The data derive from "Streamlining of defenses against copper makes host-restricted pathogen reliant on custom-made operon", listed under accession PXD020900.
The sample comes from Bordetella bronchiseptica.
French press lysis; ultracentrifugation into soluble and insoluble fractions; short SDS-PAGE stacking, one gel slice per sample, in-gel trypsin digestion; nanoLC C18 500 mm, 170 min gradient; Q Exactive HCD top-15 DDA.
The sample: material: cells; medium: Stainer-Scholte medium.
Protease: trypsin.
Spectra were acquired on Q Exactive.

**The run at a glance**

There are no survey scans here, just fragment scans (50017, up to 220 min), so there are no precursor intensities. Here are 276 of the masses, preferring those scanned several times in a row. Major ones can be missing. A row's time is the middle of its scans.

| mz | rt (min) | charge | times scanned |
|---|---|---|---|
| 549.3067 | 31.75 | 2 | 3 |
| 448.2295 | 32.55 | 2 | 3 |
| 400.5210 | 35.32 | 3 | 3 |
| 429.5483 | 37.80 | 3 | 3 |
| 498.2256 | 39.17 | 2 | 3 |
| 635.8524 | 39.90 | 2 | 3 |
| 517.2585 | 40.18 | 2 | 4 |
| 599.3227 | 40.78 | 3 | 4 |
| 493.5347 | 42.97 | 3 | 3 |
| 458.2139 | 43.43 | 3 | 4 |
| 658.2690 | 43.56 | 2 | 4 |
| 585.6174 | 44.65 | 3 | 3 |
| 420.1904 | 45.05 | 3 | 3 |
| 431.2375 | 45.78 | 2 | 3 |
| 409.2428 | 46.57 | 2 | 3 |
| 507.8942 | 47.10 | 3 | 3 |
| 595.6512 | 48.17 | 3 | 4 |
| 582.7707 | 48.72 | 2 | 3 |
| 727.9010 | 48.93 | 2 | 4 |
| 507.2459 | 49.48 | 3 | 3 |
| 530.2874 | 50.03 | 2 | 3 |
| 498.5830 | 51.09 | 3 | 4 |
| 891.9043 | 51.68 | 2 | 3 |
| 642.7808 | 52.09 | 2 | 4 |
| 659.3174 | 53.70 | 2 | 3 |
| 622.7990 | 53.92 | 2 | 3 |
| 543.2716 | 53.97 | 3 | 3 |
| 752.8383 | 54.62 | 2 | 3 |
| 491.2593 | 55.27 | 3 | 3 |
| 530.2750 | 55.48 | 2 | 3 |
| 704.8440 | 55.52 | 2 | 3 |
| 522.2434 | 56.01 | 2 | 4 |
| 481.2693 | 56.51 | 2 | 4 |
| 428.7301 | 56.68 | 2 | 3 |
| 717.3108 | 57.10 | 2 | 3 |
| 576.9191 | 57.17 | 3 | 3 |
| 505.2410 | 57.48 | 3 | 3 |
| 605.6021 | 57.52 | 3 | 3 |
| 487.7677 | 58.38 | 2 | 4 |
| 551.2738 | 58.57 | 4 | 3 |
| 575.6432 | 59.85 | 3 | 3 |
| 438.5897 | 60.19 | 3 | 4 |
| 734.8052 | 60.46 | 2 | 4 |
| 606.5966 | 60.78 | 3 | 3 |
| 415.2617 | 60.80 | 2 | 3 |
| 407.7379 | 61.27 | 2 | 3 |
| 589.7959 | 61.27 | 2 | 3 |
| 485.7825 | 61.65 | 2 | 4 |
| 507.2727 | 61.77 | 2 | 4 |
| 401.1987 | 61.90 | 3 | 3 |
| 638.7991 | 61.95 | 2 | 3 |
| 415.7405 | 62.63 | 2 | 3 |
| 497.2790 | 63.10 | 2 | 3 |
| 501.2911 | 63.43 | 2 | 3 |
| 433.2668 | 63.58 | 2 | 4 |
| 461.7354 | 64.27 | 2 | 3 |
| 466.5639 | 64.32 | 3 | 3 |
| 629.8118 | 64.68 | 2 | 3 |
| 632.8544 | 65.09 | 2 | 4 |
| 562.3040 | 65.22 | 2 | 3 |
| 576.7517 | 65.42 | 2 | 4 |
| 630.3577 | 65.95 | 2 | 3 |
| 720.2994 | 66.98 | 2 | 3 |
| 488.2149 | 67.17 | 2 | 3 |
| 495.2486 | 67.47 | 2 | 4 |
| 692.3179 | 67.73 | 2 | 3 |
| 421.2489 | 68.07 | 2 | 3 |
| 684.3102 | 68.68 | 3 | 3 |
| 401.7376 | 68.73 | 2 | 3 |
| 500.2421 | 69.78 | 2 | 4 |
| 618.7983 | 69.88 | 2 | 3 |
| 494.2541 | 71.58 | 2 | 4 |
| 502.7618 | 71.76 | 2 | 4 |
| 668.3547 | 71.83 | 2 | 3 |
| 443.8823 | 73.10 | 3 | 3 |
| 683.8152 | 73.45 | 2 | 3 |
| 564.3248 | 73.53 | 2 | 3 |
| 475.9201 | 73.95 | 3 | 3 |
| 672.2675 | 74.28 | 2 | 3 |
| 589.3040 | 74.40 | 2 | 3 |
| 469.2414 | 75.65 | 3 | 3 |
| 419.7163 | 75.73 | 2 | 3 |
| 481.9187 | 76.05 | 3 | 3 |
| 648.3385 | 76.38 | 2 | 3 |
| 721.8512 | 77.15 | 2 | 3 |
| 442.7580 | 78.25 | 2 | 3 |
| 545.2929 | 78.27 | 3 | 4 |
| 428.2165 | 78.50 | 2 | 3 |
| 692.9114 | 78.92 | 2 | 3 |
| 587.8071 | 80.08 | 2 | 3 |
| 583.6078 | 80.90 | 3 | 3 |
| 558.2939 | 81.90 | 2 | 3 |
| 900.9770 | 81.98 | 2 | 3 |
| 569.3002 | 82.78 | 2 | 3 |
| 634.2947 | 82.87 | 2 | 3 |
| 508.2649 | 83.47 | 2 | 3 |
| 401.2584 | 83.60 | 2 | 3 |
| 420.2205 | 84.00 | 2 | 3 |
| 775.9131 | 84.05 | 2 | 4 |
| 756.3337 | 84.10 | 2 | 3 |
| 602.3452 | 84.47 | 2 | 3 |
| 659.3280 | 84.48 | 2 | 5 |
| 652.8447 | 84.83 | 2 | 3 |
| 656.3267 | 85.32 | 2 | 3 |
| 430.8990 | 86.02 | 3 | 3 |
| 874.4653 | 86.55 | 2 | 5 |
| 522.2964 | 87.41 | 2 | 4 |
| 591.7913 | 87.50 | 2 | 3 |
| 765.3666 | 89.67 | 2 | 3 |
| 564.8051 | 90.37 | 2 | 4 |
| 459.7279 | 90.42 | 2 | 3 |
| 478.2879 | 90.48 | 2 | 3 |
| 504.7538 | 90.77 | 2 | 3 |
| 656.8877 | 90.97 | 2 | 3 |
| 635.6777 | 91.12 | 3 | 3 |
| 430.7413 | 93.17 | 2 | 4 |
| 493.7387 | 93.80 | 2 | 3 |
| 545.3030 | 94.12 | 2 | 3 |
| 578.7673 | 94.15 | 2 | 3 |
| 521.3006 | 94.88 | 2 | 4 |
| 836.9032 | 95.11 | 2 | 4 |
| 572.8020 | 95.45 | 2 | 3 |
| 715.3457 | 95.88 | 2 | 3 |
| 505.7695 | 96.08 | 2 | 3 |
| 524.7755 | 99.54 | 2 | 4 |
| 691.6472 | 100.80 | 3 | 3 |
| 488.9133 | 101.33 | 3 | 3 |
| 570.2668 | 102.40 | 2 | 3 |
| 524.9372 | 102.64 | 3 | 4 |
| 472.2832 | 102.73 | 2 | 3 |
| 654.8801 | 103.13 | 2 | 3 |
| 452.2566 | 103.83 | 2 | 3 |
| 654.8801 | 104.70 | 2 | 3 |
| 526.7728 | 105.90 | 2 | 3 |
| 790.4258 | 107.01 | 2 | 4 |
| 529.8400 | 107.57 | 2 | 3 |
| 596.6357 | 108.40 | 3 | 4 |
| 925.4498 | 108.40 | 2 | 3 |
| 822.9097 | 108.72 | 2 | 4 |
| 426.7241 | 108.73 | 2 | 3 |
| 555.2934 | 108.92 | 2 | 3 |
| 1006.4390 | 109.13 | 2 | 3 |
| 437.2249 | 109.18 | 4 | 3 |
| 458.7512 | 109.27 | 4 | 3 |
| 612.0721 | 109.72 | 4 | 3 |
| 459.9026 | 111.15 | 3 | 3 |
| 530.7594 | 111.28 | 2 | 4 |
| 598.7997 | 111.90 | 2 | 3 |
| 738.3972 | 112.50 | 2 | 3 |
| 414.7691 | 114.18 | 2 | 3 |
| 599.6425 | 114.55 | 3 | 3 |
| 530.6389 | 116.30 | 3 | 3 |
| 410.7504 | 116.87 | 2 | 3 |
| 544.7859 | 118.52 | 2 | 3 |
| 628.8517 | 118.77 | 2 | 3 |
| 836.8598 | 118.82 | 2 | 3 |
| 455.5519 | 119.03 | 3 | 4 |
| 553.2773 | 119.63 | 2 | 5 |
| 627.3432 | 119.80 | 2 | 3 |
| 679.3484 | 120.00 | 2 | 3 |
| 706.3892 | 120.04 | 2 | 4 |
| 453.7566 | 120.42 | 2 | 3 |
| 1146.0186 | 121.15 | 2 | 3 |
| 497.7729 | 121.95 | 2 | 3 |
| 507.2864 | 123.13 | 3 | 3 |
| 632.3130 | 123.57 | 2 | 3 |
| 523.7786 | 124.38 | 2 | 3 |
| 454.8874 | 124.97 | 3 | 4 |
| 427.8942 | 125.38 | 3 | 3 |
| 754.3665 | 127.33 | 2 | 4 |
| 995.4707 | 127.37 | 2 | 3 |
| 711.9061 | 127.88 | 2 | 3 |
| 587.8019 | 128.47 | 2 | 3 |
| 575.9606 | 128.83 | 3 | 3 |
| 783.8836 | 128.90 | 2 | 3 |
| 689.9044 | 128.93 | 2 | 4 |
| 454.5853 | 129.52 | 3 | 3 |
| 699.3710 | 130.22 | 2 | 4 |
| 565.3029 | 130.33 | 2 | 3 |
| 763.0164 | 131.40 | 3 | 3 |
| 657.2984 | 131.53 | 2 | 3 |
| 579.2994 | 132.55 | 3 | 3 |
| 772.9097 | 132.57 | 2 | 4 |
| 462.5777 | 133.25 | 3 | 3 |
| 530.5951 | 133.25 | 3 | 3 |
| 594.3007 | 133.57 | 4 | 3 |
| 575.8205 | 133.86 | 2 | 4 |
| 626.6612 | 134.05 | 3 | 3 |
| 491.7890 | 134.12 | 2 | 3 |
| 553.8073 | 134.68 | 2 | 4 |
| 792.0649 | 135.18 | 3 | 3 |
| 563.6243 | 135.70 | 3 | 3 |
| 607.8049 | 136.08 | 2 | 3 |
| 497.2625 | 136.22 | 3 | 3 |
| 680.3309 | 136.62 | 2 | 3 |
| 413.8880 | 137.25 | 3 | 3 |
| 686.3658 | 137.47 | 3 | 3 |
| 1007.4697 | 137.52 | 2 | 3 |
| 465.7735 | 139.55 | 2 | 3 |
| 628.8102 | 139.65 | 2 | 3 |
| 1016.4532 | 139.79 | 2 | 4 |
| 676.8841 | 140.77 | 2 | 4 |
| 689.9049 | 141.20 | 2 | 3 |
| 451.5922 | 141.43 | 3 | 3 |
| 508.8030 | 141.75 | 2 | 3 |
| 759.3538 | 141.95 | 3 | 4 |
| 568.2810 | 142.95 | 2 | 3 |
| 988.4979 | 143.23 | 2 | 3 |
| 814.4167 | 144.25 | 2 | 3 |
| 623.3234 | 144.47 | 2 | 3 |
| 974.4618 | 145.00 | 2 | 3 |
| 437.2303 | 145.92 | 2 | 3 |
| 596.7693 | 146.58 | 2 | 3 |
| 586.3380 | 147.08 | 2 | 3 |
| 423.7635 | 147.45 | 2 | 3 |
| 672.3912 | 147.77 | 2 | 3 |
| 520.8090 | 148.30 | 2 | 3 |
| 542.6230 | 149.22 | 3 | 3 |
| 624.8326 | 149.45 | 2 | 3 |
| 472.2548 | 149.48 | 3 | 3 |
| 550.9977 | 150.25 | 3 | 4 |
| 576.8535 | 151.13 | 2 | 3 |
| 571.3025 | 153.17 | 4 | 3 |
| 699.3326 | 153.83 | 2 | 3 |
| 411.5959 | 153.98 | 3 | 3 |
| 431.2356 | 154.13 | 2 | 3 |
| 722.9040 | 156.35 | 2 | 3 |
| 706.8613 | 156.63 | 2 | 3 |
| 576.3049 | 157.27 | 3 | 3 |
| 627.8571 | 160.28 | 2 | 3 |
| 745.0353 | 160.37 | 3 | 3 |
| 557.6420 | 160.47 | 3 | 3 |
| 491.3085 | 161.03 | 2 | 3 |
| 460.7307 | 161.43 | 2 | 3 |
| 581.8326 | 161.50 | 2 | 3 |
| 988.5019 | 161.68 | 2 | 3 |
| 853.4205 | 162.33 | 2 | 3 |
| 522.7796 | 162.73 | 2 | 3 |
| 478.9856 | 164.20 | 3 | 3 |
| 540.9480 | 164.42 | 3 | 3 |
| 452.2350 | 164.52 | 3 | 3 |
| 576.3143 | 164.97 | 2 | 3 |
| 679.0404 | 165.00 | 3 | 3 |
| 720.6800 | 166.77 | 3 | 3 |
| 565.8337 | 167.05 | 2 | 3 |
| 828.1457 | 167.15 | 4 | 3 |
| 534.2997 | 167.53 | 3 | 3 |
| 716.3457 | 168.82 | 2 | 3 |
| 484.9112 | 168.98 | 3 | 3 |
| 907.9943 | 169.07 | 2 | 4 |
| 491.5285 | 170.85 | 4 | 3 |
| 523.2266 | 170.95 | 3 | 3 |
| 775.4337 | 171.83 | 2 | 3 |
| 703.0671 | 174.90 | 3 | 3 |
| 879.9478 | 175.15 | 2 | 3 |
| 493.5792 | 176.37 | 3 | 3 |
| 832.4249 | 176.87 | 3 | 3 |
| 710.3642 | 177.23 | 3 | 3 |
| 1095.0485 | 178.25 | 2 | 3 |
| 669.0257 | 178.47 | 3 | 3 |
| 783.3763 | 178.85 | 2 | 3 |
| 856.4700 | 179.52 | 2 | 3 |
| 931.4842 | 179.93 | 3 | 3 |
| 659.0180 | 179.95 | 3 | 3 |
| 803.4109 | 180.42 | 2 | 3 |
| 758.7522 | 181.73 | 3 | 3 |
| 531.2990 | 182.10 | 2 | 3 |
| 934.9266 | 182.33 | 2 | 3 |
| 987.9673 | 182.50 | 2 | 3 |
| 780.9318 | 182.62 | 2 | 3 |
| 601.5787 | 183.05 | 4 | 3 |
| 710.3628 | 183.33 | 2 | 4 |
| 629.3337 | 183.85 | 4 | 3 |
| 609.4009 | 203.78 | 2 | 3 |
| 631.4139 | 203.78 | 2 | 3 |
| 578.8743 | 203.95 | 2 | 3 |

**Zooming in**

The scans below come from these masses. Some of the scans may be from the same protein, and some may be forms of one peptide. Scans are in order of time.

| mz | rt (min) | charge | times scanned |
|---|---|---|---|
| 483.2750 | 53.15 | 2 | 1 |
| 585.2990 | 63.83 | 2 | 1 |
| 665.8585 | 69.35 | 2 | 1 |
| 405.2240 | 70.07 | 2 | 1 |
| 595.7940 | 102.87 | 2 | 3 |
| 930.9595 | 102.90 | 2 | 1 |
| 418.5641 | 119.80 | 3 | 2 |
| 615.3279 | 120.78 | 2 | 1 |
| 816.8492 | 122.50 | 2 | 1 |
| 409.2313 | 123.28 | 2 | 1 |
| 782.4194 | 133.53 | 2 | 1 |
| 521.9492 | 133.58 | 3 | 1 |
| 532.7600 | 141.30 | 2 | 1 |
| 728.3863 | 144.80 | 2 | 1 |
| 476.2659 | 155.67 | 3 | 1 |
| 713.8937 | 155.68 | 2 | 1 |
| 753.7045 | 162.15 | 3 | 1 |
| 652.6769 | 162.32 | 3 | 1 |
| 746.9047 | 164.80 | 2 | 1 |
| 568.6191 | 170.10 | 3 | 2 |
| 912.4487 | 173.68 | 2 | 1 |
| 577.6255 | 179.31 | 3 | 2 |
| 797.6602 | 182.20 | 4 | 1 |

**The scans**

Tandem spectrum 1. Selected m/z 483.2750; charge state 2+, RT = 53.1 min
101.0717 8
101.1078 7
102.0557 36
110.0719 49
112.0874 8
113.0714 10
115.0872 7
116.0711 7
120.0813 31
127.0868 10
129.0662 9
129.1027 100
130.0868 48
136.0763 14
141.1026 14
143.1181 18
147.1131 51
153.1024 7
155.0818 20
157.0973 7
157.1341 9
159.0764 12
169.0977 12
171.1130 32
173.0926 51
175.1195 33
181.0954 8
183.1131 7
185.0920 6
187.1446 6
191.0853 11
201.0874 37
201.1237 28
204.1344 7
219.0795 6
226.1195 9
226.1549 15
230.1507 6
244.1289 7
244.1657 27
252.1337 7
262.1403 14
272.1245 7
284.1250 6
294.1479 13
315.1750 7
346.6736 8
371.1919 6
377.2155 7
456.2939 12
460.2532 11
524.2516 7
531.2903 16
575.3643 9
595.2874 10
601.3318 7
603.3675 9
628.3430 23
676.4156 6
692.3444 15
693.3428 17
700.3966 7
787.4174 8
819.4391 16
Fragment annotation:
y1 +K 147.11
y2 +D 262.14
b4 456.29
b5 +F 603.37
b7 +TD 819.44
y1-H2O 129.10
y1-NH3 130.09
y2-H2O 244.13
a5 575.36
Imm-K 101.11
Imm-R-NH3 112.09
Imm-F 120.08
Call: RIVSFTDK 75% / something else 25%

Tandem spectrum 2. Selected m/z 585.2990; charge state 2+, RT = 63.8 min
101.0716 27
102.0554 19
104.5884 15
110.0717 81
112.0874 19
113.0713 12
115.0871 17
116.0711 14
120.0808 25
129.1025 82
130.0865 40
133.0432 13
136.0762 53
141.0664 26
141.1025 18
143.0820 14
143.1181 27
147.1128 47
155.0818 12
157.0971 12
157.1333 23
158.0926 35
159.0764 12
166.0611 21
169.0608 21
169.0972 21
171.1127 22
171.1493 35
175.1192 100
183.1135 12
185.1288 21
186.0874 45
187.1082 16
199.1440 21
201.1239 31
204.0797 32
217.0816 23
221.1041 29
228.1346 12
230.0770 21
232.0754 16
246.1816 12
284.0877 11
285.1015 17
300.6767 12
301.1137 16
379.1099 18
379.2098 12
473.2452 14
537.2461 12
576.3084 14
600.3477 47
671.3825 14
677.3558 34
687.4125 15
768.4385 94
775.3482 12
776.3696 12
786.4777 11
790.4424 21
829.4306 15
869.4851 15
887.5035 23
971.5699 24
Fragment annotation:
y1 +R 175.12
y6 600.35
y6++ 300.68
y7 +A 671.38
y8 +P 768.44
y9 +T 869.49
b2 +AN 186.09
b3 +D 301.11
b2-NH3 169.06
b3-NH3 284.09
a2 158.09
Imm-R-NH3 112.09
Call: ANDTPAPAGSLR 99%
Looks chimeric with: C[Carbamidomethyl]AM[Oxidation]ITGSSGLR (2+, m/z 584.78): b2 232.08, b3 379.11, y6 576.31, y7 677.36, y8 790.44

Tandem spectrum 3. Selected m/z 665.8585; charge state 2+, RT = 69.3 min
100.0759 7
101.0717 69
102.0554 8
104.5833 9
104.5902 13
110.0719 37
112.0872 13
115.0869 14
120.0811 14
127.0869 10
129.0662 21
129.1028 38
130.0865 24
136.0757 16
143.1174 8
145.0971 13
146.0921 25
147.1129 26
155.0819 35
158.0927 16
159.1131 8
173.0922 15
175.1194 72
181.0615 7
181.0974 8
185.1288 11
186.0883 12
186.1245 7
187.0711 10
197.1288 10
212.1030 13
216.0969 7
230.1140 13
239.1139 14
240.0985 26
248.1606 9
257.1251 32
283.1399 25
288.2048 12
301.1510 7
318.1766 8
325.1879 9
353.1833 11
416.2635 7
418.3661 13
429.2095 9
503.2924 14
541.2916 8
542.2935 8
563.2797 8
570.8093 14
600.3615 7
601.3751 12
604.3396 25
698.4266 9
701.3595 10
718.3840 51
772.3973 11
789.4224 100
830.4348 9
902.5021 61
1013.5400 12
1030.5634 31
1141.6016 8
Fragment annotation:
y1 +R 175.12
y2 +L 288.20
y3 +Q 416.26
y4 +S 503.29
y5 +T 604.34
y6 +N 718.38
y7 +A 789.42
y8 +L 902.50
y9 +Q 1030.56
b2 +AT 173.09
b3 +Q 301.15
b4 +Q 429.21
b5 +L 542.29
y1-NH3 158.09
y6-NH3 701.36
y7-NH3 772.40
y9-NH3 1013.54
y10-NH3 1141.60
y10-H2O++ 570.81
b2-H2O 155.08
b3-H2O 283.14
a2 145.10
LA internal 185.13
AN internal 186.09
TQ-H2O internal 212.10
NT internal 216.10
TQ internal 230.11
QQ internal 257.13
Imm-Q 101.07
Imm-R-NH3 112.09
Call: ATQQLANTSQLR 99%

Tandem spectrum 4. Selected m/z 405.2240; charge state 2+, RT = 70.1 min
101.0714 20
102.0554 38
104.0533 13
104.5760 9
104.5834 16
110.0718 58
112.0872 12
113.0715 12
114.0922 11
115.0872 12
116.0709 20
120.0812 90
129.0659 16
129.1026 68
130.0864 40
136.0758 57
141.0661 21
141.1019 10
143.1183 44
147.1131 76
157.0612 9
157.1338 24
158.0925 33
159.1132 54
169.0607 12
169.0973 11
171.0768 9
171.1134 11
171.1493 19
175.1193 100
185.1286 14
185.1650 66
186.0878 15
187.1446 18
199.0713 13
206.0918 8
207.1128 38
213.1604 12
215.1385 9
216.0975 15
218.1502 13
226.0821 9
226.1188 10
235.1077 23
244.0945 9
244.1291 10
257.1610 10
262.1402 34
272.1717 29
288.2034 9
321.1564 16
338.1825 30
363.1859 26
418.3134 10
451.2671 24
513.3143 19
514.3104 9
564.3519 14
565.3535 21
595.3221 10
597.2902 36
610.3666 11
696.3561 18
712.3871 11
Fragment annotation:
y1 +K 147.11
y2 +D 262.14
y3 +T 363.19
y5 +SF 597.29
y6 +V 696.36
b2 +IV 213.16
y1-H2O 129.10
y1-NH3 130.09
y2-H2O 244.13
a2 185.17
Imm-F 120.08
Call: IVSFTDK 98%

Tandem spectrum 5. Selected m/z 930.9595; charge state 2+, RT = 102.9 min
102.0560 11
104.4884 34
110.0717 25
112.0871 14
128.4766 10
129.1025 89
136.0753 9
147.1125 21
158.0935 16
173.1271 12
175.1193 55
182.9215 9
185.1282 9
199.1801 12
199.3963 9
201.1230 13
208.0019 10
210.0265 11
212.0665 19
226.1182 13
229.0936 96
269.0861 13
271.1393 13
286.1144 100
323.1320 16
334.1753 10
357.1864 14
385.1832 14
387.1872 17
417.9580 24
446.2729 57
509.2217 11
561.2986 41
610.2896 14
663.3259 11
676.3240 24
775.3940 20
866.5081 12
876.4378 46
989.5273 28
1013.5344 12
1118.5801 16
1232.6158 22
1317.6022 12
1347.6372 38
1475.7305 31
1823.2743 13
Fragment annotation: none
Call: unknown
Seems to contain ions of: NNGVKDNELTVDDSALR (2+, m/z 930.46): y1 175.12, b2 229.09, b3 286.11, b4 385.18, y4 446.27, y5 561.30, y6 676.32, y7 775.39, y8 876.44, y9 989.53, y11 1232.62, y12 1347.64, y13 1475.73

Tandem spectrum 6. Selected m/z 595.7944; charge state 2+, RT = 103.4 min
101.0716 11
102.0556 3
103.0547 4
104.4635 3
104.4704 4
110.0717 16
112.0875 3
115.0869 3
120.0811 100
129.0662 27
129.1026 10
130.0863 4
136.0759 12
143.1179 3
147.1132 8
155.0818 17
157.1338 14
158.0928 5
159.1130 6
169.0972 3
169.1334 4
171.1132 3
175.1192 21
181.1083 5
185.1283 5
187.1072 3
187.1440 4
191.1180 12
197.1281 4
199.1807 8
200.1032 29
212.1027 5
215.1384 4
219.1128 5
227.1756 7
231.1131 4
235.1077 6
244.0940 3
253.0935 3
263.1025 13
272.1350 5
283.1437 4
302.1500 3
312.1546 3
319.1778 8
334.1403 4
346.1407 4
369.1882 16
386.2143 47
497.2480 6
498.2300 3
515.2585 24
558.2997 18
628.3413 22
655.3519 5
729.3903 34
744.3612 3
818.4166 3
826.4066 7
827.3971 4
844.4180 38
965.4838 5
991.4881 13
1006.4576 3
Fragment annotation:
y1 +R 175.12
y3 +PN 386.21
y4 +E 515.26
y5 +I 628.34
y6 +T 729.39
y7 +D 844.42
y8 +F 991.49
b2 +AG 129.07
b3 +A 200.10
y1-NH3 158.09
y2-NH3 272.14
y3-NH3 369.19
y4-H2O 497.25
y4-NH3 498.23
y7-H2O 826.41
y7-NH3 827.40
a2 101.07
TI-CO internal 187.14
AF-CO internal 191.12
TI-H2O internal 197.13
PN internal 212.10
TI internal 215.14
AF internal 219.11
FD-CO internal 235.11
FD internal 263.10
AFD internal 334.14
Imm-E 102.06
Imm-R-NH3 112.09
Imm-F 120.08
Call: AGAFDTIEPNR 99%

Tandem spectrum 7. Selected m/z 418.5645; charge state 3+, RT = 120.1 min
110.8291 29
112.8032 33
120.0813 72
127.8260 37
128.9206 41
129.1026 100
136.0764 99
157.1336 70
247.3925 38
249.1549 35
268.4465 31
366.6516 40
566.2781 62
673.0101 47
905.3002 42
Fragment annotation: none
Call: no reliable match

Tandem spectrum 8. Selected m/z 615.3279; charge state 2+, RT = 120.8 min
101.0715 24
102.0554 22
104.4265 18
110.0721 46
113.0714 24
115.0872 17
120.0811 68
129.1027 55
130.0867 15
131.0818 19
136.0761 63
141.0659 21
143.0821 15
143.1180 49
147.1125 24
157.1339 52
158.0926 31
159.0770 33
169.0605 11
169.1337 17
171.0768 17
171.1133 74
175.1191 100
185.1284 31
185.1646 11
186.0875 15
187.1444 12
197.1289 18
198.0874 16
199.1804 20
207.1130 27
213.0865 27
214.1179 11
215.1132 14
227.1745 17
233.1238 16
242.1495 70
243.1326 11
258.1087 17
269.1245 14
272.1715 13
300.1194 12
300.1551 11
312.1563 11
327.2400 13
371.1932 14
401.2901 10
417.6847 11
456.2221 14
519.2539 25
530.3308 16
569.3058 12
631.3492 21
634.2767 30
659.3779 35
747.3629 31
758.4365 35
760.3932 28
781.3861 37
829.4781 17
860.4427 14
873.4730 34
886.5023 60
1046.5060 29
Fragment annotation:
y1 +R 175.12
y3 +IL 401.29
y4 +E 530.33
y5 +E 659.38
y6 +V 758.44
y7 +A 829.48
y8 +G 886.50
b2 +GT 159.08
y1-NH3 158.09
b2-H2O 141.07
b3-H2O 198.09
a2 131.08
AVE internal 300.16
Imm-Q 101.07
Imm-E 102.06
Call: GTGQGAVEEILR 99%
Looks chimeric with: LAGELIDASEGR (2+, m/z 615.82): b2 185.13, b3 242.15, b4 371.19, y5 519.25, y6 634.28, y7 747.36

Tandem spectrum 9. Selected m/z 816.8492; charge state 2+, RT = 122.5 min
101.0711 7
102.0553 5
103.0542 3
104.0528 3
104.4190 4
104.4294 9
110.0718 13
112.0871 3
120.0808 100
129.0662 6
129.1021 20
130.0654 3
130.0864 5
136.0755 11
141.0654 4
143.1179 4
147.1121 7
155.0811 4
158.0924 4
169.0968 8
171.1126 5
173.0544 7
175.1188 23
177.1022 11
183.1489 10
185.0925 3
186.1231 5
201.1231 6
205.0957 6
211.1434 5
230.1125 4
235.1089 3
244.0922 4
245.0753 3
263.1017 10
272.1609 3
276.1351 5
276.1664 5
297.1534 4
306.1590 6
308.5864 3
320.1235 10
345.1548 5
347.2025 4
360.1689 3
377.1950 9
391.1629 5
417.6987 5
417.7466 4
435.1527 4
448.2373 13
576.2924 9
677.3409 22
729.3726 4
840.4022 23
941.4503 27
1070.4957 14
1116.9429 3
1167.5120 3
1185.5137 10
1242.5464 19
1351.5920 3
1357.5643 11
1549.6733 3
Fragment annotation:
y1 +R 175.12
y2 +M 306.16
y3 +A 377.20
y4 +A 448.24
y5 +Q 576.29
y6 +T 677.34
y7 +Y 840.40
y8 +T 941.45
y9 +E 1070.50
y10 +D 1185.51
y11 +G 1242.55
y12 +D 1357.56
b2 +AG 129.07
b3 +F 276.14
b4 +D 391.16
y1-NH3 158.09
y3-NH3 360.17
y10-H2O 1167.51
a2 101.07
DG internal 173.05
GF-CO internal 177.10
GF internal 205.10
TQ internal 230.11
FD-CO internal 235.11
DE internal 245.08
FD internal 263.10
GFD internal 320.12
FDGD internal 435.15
Imm-E 102.06
Imm-M 104.05
Imm-R-NH3 112.09
Imm-F 120.08
Imm-Y 136.08
Call: AGFDGDETYTQAAMR 99%

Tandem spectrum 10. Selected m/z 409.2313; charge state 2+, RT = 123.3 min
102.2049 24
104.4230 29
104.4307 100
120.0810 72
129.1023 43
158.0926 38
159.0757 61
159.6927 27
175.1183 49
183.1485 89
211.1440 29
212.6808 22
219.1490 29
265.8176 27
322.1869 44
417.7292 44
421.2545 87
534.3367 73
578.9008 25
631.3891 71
Fragment annotation:
y1 +R 175.12
y2 +F 322.19
y3 +V 421.25
y4 +L 534.34
y5 +P 631.39
y1-NH3 158.09
a2 159.08
PL-CO internal 183.15
PL internal 211.14
Imm-F 120.08
Call: DAPLVFR 99%

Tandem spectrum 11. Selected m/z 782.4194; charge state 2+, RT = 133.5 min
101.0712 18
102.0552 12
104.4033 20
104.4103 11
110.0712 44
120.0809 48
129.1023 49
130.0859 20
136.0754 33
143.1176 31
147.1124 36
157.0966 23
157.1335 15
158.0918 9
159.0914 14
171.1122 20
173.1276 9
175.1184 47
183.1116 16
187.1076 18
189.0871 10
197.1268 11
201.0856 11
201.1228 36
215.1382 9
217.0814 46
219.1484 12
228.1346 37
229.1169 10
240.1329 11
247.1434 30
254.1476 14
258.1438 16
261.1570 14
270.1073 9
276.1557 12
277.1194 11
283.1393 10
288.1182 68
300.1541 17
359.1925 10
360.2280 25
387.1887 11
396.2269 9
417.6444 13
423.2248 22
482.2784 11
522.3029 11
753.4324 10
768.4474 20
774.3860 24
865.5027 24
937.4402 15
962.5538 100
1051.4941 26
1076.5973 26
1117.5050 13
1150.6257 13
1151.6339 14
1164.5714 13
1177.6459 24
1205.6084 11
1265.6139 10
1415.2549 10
Fragment annotation:
y1 +R 175.12
y6 768.45
y7 +P 865.50
y8 +P 962.55
y9 +N 1076.60
y10 +T 1177.65
b2 +SE 217.08
b3 +A 288.12
b4 +V 387.19
y1-NH3 158.09
b3-H2O 270.11
a2 189.09
a4 359.19
EAV internal 300.15
Imm-E 102.06
Imm-H 110.07
Imm-F 120.08
Call: SEAVTNPPPFVHLR 99%
Looks chimeric with: VGAATLNYHDVFTR (2+, m/z 782.40): b2 157.10, b3 228.13, y4 522.30, y6 774.39, y8 1051.49, y9 1164.57

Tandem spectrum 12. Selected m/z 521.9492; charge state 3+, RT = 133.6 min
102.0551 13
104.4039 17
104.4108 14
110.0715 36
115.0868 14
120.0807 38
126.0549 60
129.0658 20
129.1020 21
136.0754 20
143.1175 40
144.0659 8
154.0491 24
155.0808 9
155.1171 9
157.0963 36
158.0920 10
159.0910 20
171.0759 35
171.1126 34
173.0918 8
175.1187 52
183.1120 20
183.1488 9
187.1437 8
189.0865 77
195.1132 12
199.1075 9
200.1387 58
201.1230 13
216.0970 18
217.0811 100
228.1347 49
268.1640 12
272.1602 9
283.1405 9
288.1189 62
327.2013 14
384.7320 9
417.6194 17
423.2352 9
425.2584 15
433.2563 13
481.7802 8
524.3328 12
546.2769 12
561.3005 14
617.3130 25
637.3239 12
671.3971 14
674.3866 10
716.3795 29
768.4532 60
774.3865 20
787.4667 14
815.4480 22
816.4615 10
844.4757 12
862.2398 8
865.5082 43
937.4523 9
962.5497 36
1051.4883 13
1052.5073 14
The same neutral mass as scan 11, in a different charge state and at about the same time. The peaks in common include scan 11's b2, b3, y1, y6, y7 and y8.
Fragment annotation:
y1 +R 175.12
y3 +HL 425.26
y4 +V 524.33
y5 +F 671.40
y6 +P 768.45
y6++ 384.73
y7 +P 865.51
y7++ 433.26
y8 +P 962.55
y8++ 481.78
y12++ 674.39
b2 +SE 217.08
b3 +A 288.12
y1-NH3 158.09
a2 189.09
AV-CO internal 143.12
AV internal 171.11
VT-H2O internal 183.11
PP internal 195.11
VT internal 201.12
TN internal 216.10
AVT internal 272.16
Imm-E 102.06
Imm-H 110.07
Imm-F 120.08
Call: SEAVTNPPPFVHLR 99%

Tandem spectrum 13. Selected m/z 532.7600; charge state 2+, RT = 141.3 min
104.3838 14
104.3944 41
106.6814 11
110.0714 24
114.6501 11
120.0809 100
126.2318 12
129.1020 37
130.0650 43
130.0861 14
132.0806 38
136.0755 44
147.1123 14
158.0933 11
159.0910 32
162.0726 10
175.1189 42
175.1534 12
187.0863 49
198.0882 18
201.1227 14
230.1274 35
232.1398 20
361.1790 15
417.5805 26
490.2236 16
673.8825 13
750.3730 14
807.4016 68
Fragment annotation:
y1 +R 175.12
y2 +G 232.14
y3 +E 361.18
y4 +E 490.22
y6 +FI 750.37
y7 +G 807.40
y1-NH3 158.09
a2 230.13
Imm-F 120.08
Imm-W 159.09
Call: AWGFIEEGR 99%

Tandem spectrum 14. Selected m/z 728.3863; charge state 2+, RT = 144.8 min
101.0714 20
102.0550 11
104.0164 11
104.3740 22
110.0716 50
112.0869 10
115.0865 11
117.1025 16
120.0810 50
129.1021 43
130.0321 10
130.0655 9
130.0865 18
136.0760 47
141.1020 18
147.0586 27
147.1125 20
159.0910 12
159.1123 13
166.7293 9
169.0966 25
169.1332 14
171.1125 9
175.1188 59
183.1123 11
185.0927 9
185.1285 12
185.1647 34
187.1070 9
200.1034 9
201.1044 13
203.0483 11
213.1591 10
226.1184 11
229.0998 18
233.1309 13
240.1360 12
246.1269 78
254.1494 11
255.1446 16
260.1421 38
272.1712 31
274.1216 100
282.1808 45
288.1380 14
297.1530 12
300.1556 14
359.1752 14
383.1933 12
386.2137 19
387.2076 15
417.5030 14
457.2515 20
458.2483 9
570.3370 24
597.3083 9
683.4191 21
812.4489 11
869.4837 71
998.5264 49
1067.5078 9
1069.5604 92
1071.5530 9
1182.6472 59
Fragment annotation:
y1 +R 175.12
y2 +P 272.17
y3 +N 386.21
y4 +A 457.25
y5 +L 570.34
y6 +I 683.42
y8 +GE 869.48
y9 +E 998.53
y10 +A 1069.56
y11 +I 1182.65
b2 +VC[Propionamide] 274.12
b3 +I 387.21
y2-NH3 255.14
a2 246.13
IA internal 185.13
C[Propionamide]I-CO internal 260.14
C[Propionamide]I internal 288.14
GEI internal 300.16
C[Propionamide]IA internal 359.18
Imm-E 102.06
Imm-R-NH3 112.09
Call: VC[Propionamide]IAEGEILANPR 70% / something else 30%

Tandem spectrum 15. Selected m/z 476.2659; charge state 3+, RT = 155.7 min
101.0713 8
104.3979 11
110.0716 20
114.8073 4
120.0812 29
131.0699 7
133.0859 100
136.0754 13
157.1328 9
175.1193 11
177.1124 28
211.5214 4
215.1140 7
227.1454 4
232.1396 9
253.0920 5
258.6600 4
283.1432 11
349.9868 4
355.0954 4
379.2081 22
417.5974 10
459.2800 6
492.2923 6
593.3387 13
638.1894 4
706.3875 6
Fragment annotation:
y1 +R 175.12
y2 +G 232.14
y3 +F 379.21
y4 +L 492.29
y5 +T 593.34
b7 706.39
y2-NH3 215.11
a2 157.13
Imm-Q 101.07
Imm-H 110.07
Imm-F 120.08
Call: LALHDGVQTLFGR 99%

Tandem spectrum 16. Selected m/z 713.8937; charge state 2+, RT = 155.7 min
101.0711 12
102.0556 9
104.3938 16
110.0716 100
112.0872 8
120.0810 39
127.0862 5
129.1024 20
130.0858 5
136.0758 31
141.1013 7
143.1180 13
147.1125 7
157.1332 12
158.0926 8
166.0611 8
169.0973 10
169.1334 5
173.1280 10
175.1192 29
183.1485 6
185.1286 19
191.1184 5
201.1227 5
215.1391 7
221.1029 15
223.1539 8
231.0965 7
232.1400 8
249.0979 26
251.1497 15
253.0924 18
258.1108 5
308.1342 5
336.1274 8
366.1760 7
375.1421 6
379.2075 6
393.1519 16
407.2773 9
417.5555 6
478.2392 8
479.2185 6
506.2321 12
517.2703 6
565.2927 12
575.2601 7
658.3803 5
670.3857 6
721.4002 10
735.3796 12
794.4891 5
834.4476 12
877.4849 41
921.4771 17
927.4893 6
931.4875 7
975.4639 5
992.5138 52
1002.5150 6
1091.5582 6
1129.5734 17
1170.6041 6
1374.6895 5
The same neutral mass as scan 15, in a different charge state and at about the same time. Recurring here: that scan's y1, y2 and y3.
Fragment annotation:
y1 +R 175.12
y2 +G 232.14
y3 +F 379.21
y6 +QTL 721.40
y8 +GV 877.48
y9 +D 992.51
y10 +H 1129.57
y10++ 565.29
b2 +LA 185.13
b8 834.45
y1-NH3 158.09
a2 157.13
TL internal 215.14
LH-CO internal 223.15
LH internal 251.15
HD internal 253.09
LHD internal 366.18
Imm-Q 101.07
Imm-H 110.07
Imm-R-NH3 112.09
Imm-F 120.08
Call: LALHDGVQTLFGR 99%

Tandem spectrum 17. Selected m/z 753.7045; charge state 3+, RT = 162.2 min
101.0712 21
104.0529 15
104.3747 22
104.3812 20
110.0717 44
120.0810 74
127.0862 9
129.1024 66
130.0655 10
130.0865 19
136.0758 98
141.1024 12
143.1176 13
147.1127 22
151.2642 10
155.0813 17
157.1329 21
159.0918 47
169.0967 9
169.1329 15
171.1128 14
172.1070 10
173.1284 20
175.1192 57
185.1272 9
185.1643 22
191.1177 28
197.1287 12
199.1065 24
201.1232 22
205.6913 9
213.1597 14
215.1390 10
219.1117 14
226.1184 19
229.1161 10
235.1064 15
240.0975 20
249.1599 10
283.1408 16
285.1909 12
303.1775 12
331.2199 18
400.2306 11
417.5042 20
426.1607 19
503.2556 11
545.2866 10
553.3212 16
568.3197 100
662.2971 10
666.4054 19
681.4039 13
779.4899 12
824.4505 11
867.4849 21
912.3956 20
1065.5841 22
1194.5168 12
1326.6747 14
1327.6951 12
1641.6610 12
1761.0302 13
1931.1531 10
Fragment annotation:
y1 +R 175.12
y3++ +AP 172.11
y4 +G 400.23
y6 +PA 568.32
y7 +L 681.40
y8 +W 867.48
y10 +PT 1065.58
b2 +LD 229.12
b8 912.40
b11 +PGQ 1194.52
a2 201.12
PAG internal 226.12
PGQ internal 283.14
Imm-Q 101.07
Imm-M 104.05
Imm-H 110.07
Imm-W 159.09
Call: LDMQAHDTPGQPTWLPAGAPR 90%

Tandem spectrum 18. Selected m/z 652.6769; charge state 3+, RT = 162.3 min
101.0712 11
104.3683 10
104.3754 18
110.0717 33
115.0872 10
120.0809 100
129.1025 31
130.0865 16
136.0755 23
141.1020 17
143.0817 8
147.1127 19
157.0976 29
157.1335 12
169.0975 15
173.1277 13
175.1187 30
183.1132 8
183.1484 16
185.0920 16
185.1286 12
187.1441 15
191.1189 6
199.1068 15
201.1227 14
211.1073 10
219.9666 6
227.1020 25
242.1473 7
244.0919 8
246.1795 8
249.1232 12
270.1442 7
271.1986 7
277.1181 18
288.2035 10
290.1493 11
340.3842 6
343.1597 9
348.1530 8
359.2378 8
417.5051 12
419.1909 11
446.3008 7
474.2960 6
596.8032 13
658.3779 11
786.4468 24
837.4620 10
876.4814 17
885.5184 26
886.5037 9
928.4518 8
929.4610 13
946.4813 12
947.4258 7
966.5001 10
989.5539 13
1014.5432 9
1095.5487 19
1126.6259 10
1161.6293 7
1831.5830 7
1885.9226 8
Fragment annotation: none
Call: no reliable match

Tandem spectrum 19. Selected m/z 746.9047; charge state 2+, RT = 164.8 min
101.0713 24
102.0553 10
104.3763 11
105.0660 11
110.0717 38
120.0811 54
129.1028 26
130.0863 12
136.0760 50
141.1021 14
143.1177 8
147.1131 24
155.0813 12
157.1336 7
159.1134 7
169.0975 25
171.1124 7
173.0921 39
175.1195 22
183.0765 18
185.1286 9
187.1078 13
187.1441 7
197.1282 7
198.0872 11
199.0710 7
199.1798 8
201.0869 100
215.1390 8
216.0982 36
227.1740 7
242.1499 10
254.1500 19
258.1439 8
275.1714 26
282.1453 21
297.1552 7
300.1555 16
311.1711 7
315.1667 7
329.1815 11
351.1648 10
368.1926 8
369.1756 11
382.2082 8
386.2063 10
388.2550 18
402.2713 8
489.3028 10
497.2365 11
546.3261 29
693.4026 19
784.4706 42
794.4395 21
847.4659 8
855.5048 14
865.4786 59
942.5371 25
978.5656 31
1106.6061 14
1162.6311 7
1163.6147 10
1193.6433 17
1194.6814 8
Fragment annotation:
y1 +K 147.11
y3 +GA 275.17
y4 +L 388.26
y5 +T 489.30
y6 +G 546.33
y8 +TF 794.44
y9 +A 865.48
y10 +I 978.57
y12 +SQ 1193.64
b2 +EA 201.09
b3 +V 300.16
y1-H2O 129.10
y1-NH3 130.09
y3-NH3 258.14
y9-H2O 847.47
b2-H2O 183.08
b3-H2O 282.15
b4-H2O 369.18
b5-H2O 497.24
a1 102.06
a2 173.09
AV-CO internal 143.12
IA-CO internal 157.13
VS-CO internal 159.11
VS-H2O internal 169.10
AV internal 171.11
IA internal 185.13
VS internal 187.11
TL-CO internal 187.14
TL-H2O internal 197.13
SQ-H2O internal 198.09
TL internal 215.14
SQ internal 216.10
VSQ-H2O internal 297.16
VSQ internal 315.17
Imm-Q 101.07
Imm-F 120.08
Call: EAVSQIATFGTLGAK 99%
Looks chimeric with: AGLSGYSAPAGLSALR (2+, m/z 745.90): y1 175.12, b3 242.15, b4 329.18, b5 386.21, y8 784.47, y9 855.50, y10 942.54

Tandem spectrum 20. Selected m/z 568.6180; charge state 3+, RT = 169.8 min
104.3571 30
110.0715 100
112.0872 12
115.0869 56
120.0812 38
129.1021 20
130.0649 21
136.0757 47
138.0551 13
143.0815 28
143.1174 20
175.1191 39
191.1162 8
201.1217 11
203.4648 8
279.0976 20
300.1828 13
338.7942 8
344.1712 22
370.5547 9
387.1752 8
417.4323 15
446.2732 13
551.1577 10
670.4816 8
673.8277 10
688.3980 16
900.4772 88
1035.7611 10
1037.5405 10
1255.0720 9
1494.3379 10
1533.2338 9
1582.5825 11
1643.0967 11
Fragment annotation:
y1 +R 175.12
y4 +GTL 446.27
y6 +LE 688.40
y8 +PD 900.48
y9 +H 1037.54
b2 +AA 143.08
a2 115.09
DY internal 279.10
Imm-H 110.07
Imm-R-NH3 112.09
Imm-F 120.08
Imm-Y 136.08
Call: AAVDYFHPDLEGTLR 90%

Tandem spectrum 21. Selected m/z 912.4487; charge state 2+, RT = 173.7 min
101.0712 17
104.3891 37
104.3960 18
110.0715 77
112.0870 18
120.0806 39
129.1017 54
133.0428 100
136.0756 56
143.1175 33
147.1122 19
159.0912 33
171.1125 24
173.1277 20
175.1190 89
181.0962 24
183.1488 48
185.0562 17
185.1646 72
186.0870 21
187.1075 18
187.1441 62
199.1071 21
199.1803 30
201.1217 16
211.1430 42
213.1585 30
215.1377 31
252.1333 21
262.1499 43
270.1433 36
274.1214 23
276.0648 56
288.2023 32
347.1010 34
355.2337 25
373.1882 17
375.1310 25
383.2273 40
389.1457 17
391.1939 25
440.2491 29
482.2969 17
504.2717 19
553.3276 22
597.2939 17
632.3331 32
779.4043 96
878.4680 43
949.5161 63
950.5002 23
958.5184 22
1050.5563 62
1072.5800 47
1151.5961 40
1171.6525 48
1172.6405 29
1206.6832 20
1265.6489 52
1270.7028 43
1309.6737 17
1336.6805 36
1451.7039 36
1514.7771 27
Fragment annotation:
y1 +R 175.12
y2 +S 262.15
y3 +E 391.19
y4 +L 504.27
y5 +Q 632.33
y6 +F 779.40
y7 +V 878.47
y8 +A 949.52
y9 +T 1050.56
y10 +T 1151.60
y11 +N 1265.65
y12 +A 1336.68
y13 +D 1451.70
b2 +VL 213.16
b3 +C[Carbamidomethyl] 373.19
a2 185.16
C[Carbamidomethyl]DA internal 347.10
LC[Carbamidomethyl]D internal 389.15
Imm-Q 101.07
Imm-R-NH3 112.09
Imm-F 120.08
Imm-C(cam) 133.04
Call: VLC[Carbamidomethyl]DANTTAVFQLESR 99%

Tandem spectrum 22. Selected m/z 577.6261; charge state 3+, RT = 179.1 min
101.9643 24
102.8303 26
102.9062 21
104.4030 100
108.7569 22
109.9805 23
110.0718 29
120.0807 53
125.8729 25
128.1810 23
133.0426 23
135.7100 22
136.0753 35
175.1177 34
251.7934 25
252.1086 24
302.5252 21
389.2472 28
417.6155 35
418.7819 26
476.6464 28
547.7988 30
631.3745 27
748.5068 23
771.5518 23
Fragment annotation:
y1 +R 175.12
y3 +LT 389.25
y5 +EL 631.37
b2 +NH 252.11
Imm-H 110.07
Imm-C(cam) 133.04
Imm-Y 136.08
Call: NHQGYLNLC[Carbamidomethyl]ELLTR 90%

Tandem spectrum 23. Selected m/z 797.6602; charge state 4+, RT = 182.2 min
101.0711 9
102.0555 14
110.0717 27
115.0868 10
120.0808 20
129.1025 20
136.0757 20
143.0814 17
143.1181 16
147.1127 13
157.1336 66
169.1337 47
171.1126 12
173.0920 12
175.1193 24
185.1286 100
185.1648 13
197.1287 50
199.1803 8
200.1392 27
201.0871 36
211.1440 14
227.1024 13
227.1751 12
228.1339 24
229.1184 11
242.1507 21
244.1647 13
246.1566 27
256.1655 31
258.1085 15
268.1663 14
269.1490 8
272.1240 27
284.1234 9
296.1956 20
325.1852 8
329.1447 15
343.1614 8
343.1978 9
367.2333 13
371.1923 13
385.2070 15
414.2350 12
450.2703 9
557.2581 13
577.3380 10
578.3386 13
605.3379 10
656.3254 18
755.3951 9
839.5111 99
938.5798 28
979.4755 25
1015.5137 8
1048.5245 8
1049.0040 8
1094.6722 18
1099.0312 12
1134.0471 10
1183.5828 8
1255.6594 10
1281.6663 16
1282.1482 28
Fragment annotation:
y1 +R 175.12
y2 +A 246.16
y16++ 979.48
y19++ +ATH 1134.05
y20++ +V 1183.58
y22++ +PV 1281.67
b2 +LA 185.13
b3 +A 256.17
b4 +E 385.21
a2 157.13
AGL internal 242.15
EAG internal 258.11
GLP internal 268.17
AAE internal 272.12
PVV internal 296.20
PVQ internal 325.19
AEAG internal 329.14
AAEA internal 343.16
GLPV internal 367.23
EAGL internal 371.19
PVVATH internal 605.34
Imm-Q 101.07
Imm-E 102.06
Imm-H 110.07
Imm-F 120.08
Call: LAAEAGLPVVATHPVQFLDRDEFQAHEAR 90%

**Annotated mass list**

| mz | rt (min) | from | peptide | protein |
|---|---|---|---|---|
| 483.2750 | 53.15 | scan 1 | RIVSFTDK (uncertain) | Haloacid dehalogenase-like hydrolase (A0ABR4RBZ5), if the peptide is right |
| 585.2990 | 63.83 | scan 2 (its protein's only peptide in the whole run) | ANDTPAPAGSLR | UPF0125 protein BB2629 (A0A0H3LTA1) (rests on one peptide) |
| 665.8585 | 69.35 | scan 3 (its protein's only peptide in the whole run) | ATQQLANTSQLR | rpmC (rests on one peptide) |
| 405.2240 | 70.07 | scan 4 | IVSFTDK | Haloacid dehalogenase-like hydrolase (A0ABR4RBZ5) |
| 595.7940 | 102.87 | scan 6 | AGAFDTIEPNR | DNA polymerase III subunit alpha (A0ABR4RHB4) |
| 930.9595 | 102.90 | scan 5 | no label | - |
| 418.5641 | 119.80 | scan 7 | no label | - |
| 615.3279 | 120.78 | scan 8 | GTGQGAVEEILR | DNA polymerase III subunit alpha (A0ABR4RHB4) |
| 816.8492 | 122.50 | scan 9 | AGFDGDETYTQAAMR | DNA polymerase III subunit alpha (A0ABR4RHB4) |
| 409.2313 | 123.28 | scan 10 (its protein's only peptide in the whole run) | DAPLVFR | 5-formyltetrahydrofolate cyclo-ligase (A0ABR4RFM8) (rests on one peptide) |
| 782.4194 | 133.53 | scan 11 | SEAVTNPPPFVHLR | DNA polymerase III subunit alpha (A0ABR4RHB4) |
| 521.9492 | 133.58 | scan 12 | SEAVTNPPPFVHLR | DNA polymerase III subunit alpha (A0ABR4RHB4) |
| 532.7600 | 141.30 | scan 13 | AWGFIEEGR | Haloacid dehalogenase-like hydrolase (A0ABR4RBZ5) |
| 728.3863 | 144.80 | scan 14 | VC[Propionamide]IAEGEILANPR (uncertain) | DNA polymerase III subunit alpha (A0ABR4RHB4), if the peptide is right |
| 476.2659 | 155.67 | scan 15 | LALHDGVQTLFGR | Haloacid dehalogenase-like hydrolase (A0ABR4RBZ5) |
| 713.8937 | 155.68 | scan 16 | LALHDGVQTLFGR | Haloacid dehalogenase-like hydrolase (A0ABR4RBZ5) |
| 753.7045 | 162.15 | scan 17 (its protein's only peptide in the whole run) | LDMQAHDTPGQPTWLPAGAPR | UbiC transcription regulator-associated domain protein (A0ABR4RDC7) (rests on one peptide) |
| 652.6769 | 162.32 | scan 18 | no label | - |
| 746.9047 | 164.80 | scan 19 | EAVSQIATFGTLGAK | DNA polymerase III subunit alpha (A0ABR4RHB4) |
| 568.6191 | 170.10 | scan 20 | AAVDYFHPDLEGTLR | DNA polymerase III subunit alpha (A0ABR4RHB4) |
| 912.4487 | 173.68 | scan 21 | VLC[Carbamidomethyl]DANTTAVFQLESR | DNA polymerase III subunit alpha (A0ABR4RHB4) |
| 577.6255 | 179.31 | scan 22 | NHQGYLNLC[Carbamidomethyl]ELLTR | DNA polymerase III subunit alpha (A0ABR4RHB4) |
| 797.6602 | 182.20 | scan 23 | LAAEAGLPVVATHPVQFLDRDEFQAHEAR | DNA polymerase III subunit alpha (A0ABR4RHB4) |

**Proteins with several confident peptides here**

- Scans 4, 13, 15 and 16: 3 peptides of Haloacid dehalogenase-like hydrolase (L490_2860, A0ABR4RBZ5). These scans cover residues 82-94, 152-158 and 235-243 of its 282 residues. Scan 1 may belong here too.
- Scans 6, 8, 9, 11, 12, 19, 20, 21, 22 and 23: 9 peptides of DNA polymerase III subunit alpha (L490_3254, A0ABR4RHB4). These scans cover residues 30-43, 123-136, 205-248, 458-472, 633-648, 693-707, 878-889 and 923-933 of its 1191 residues. Scan 14 may belong here too.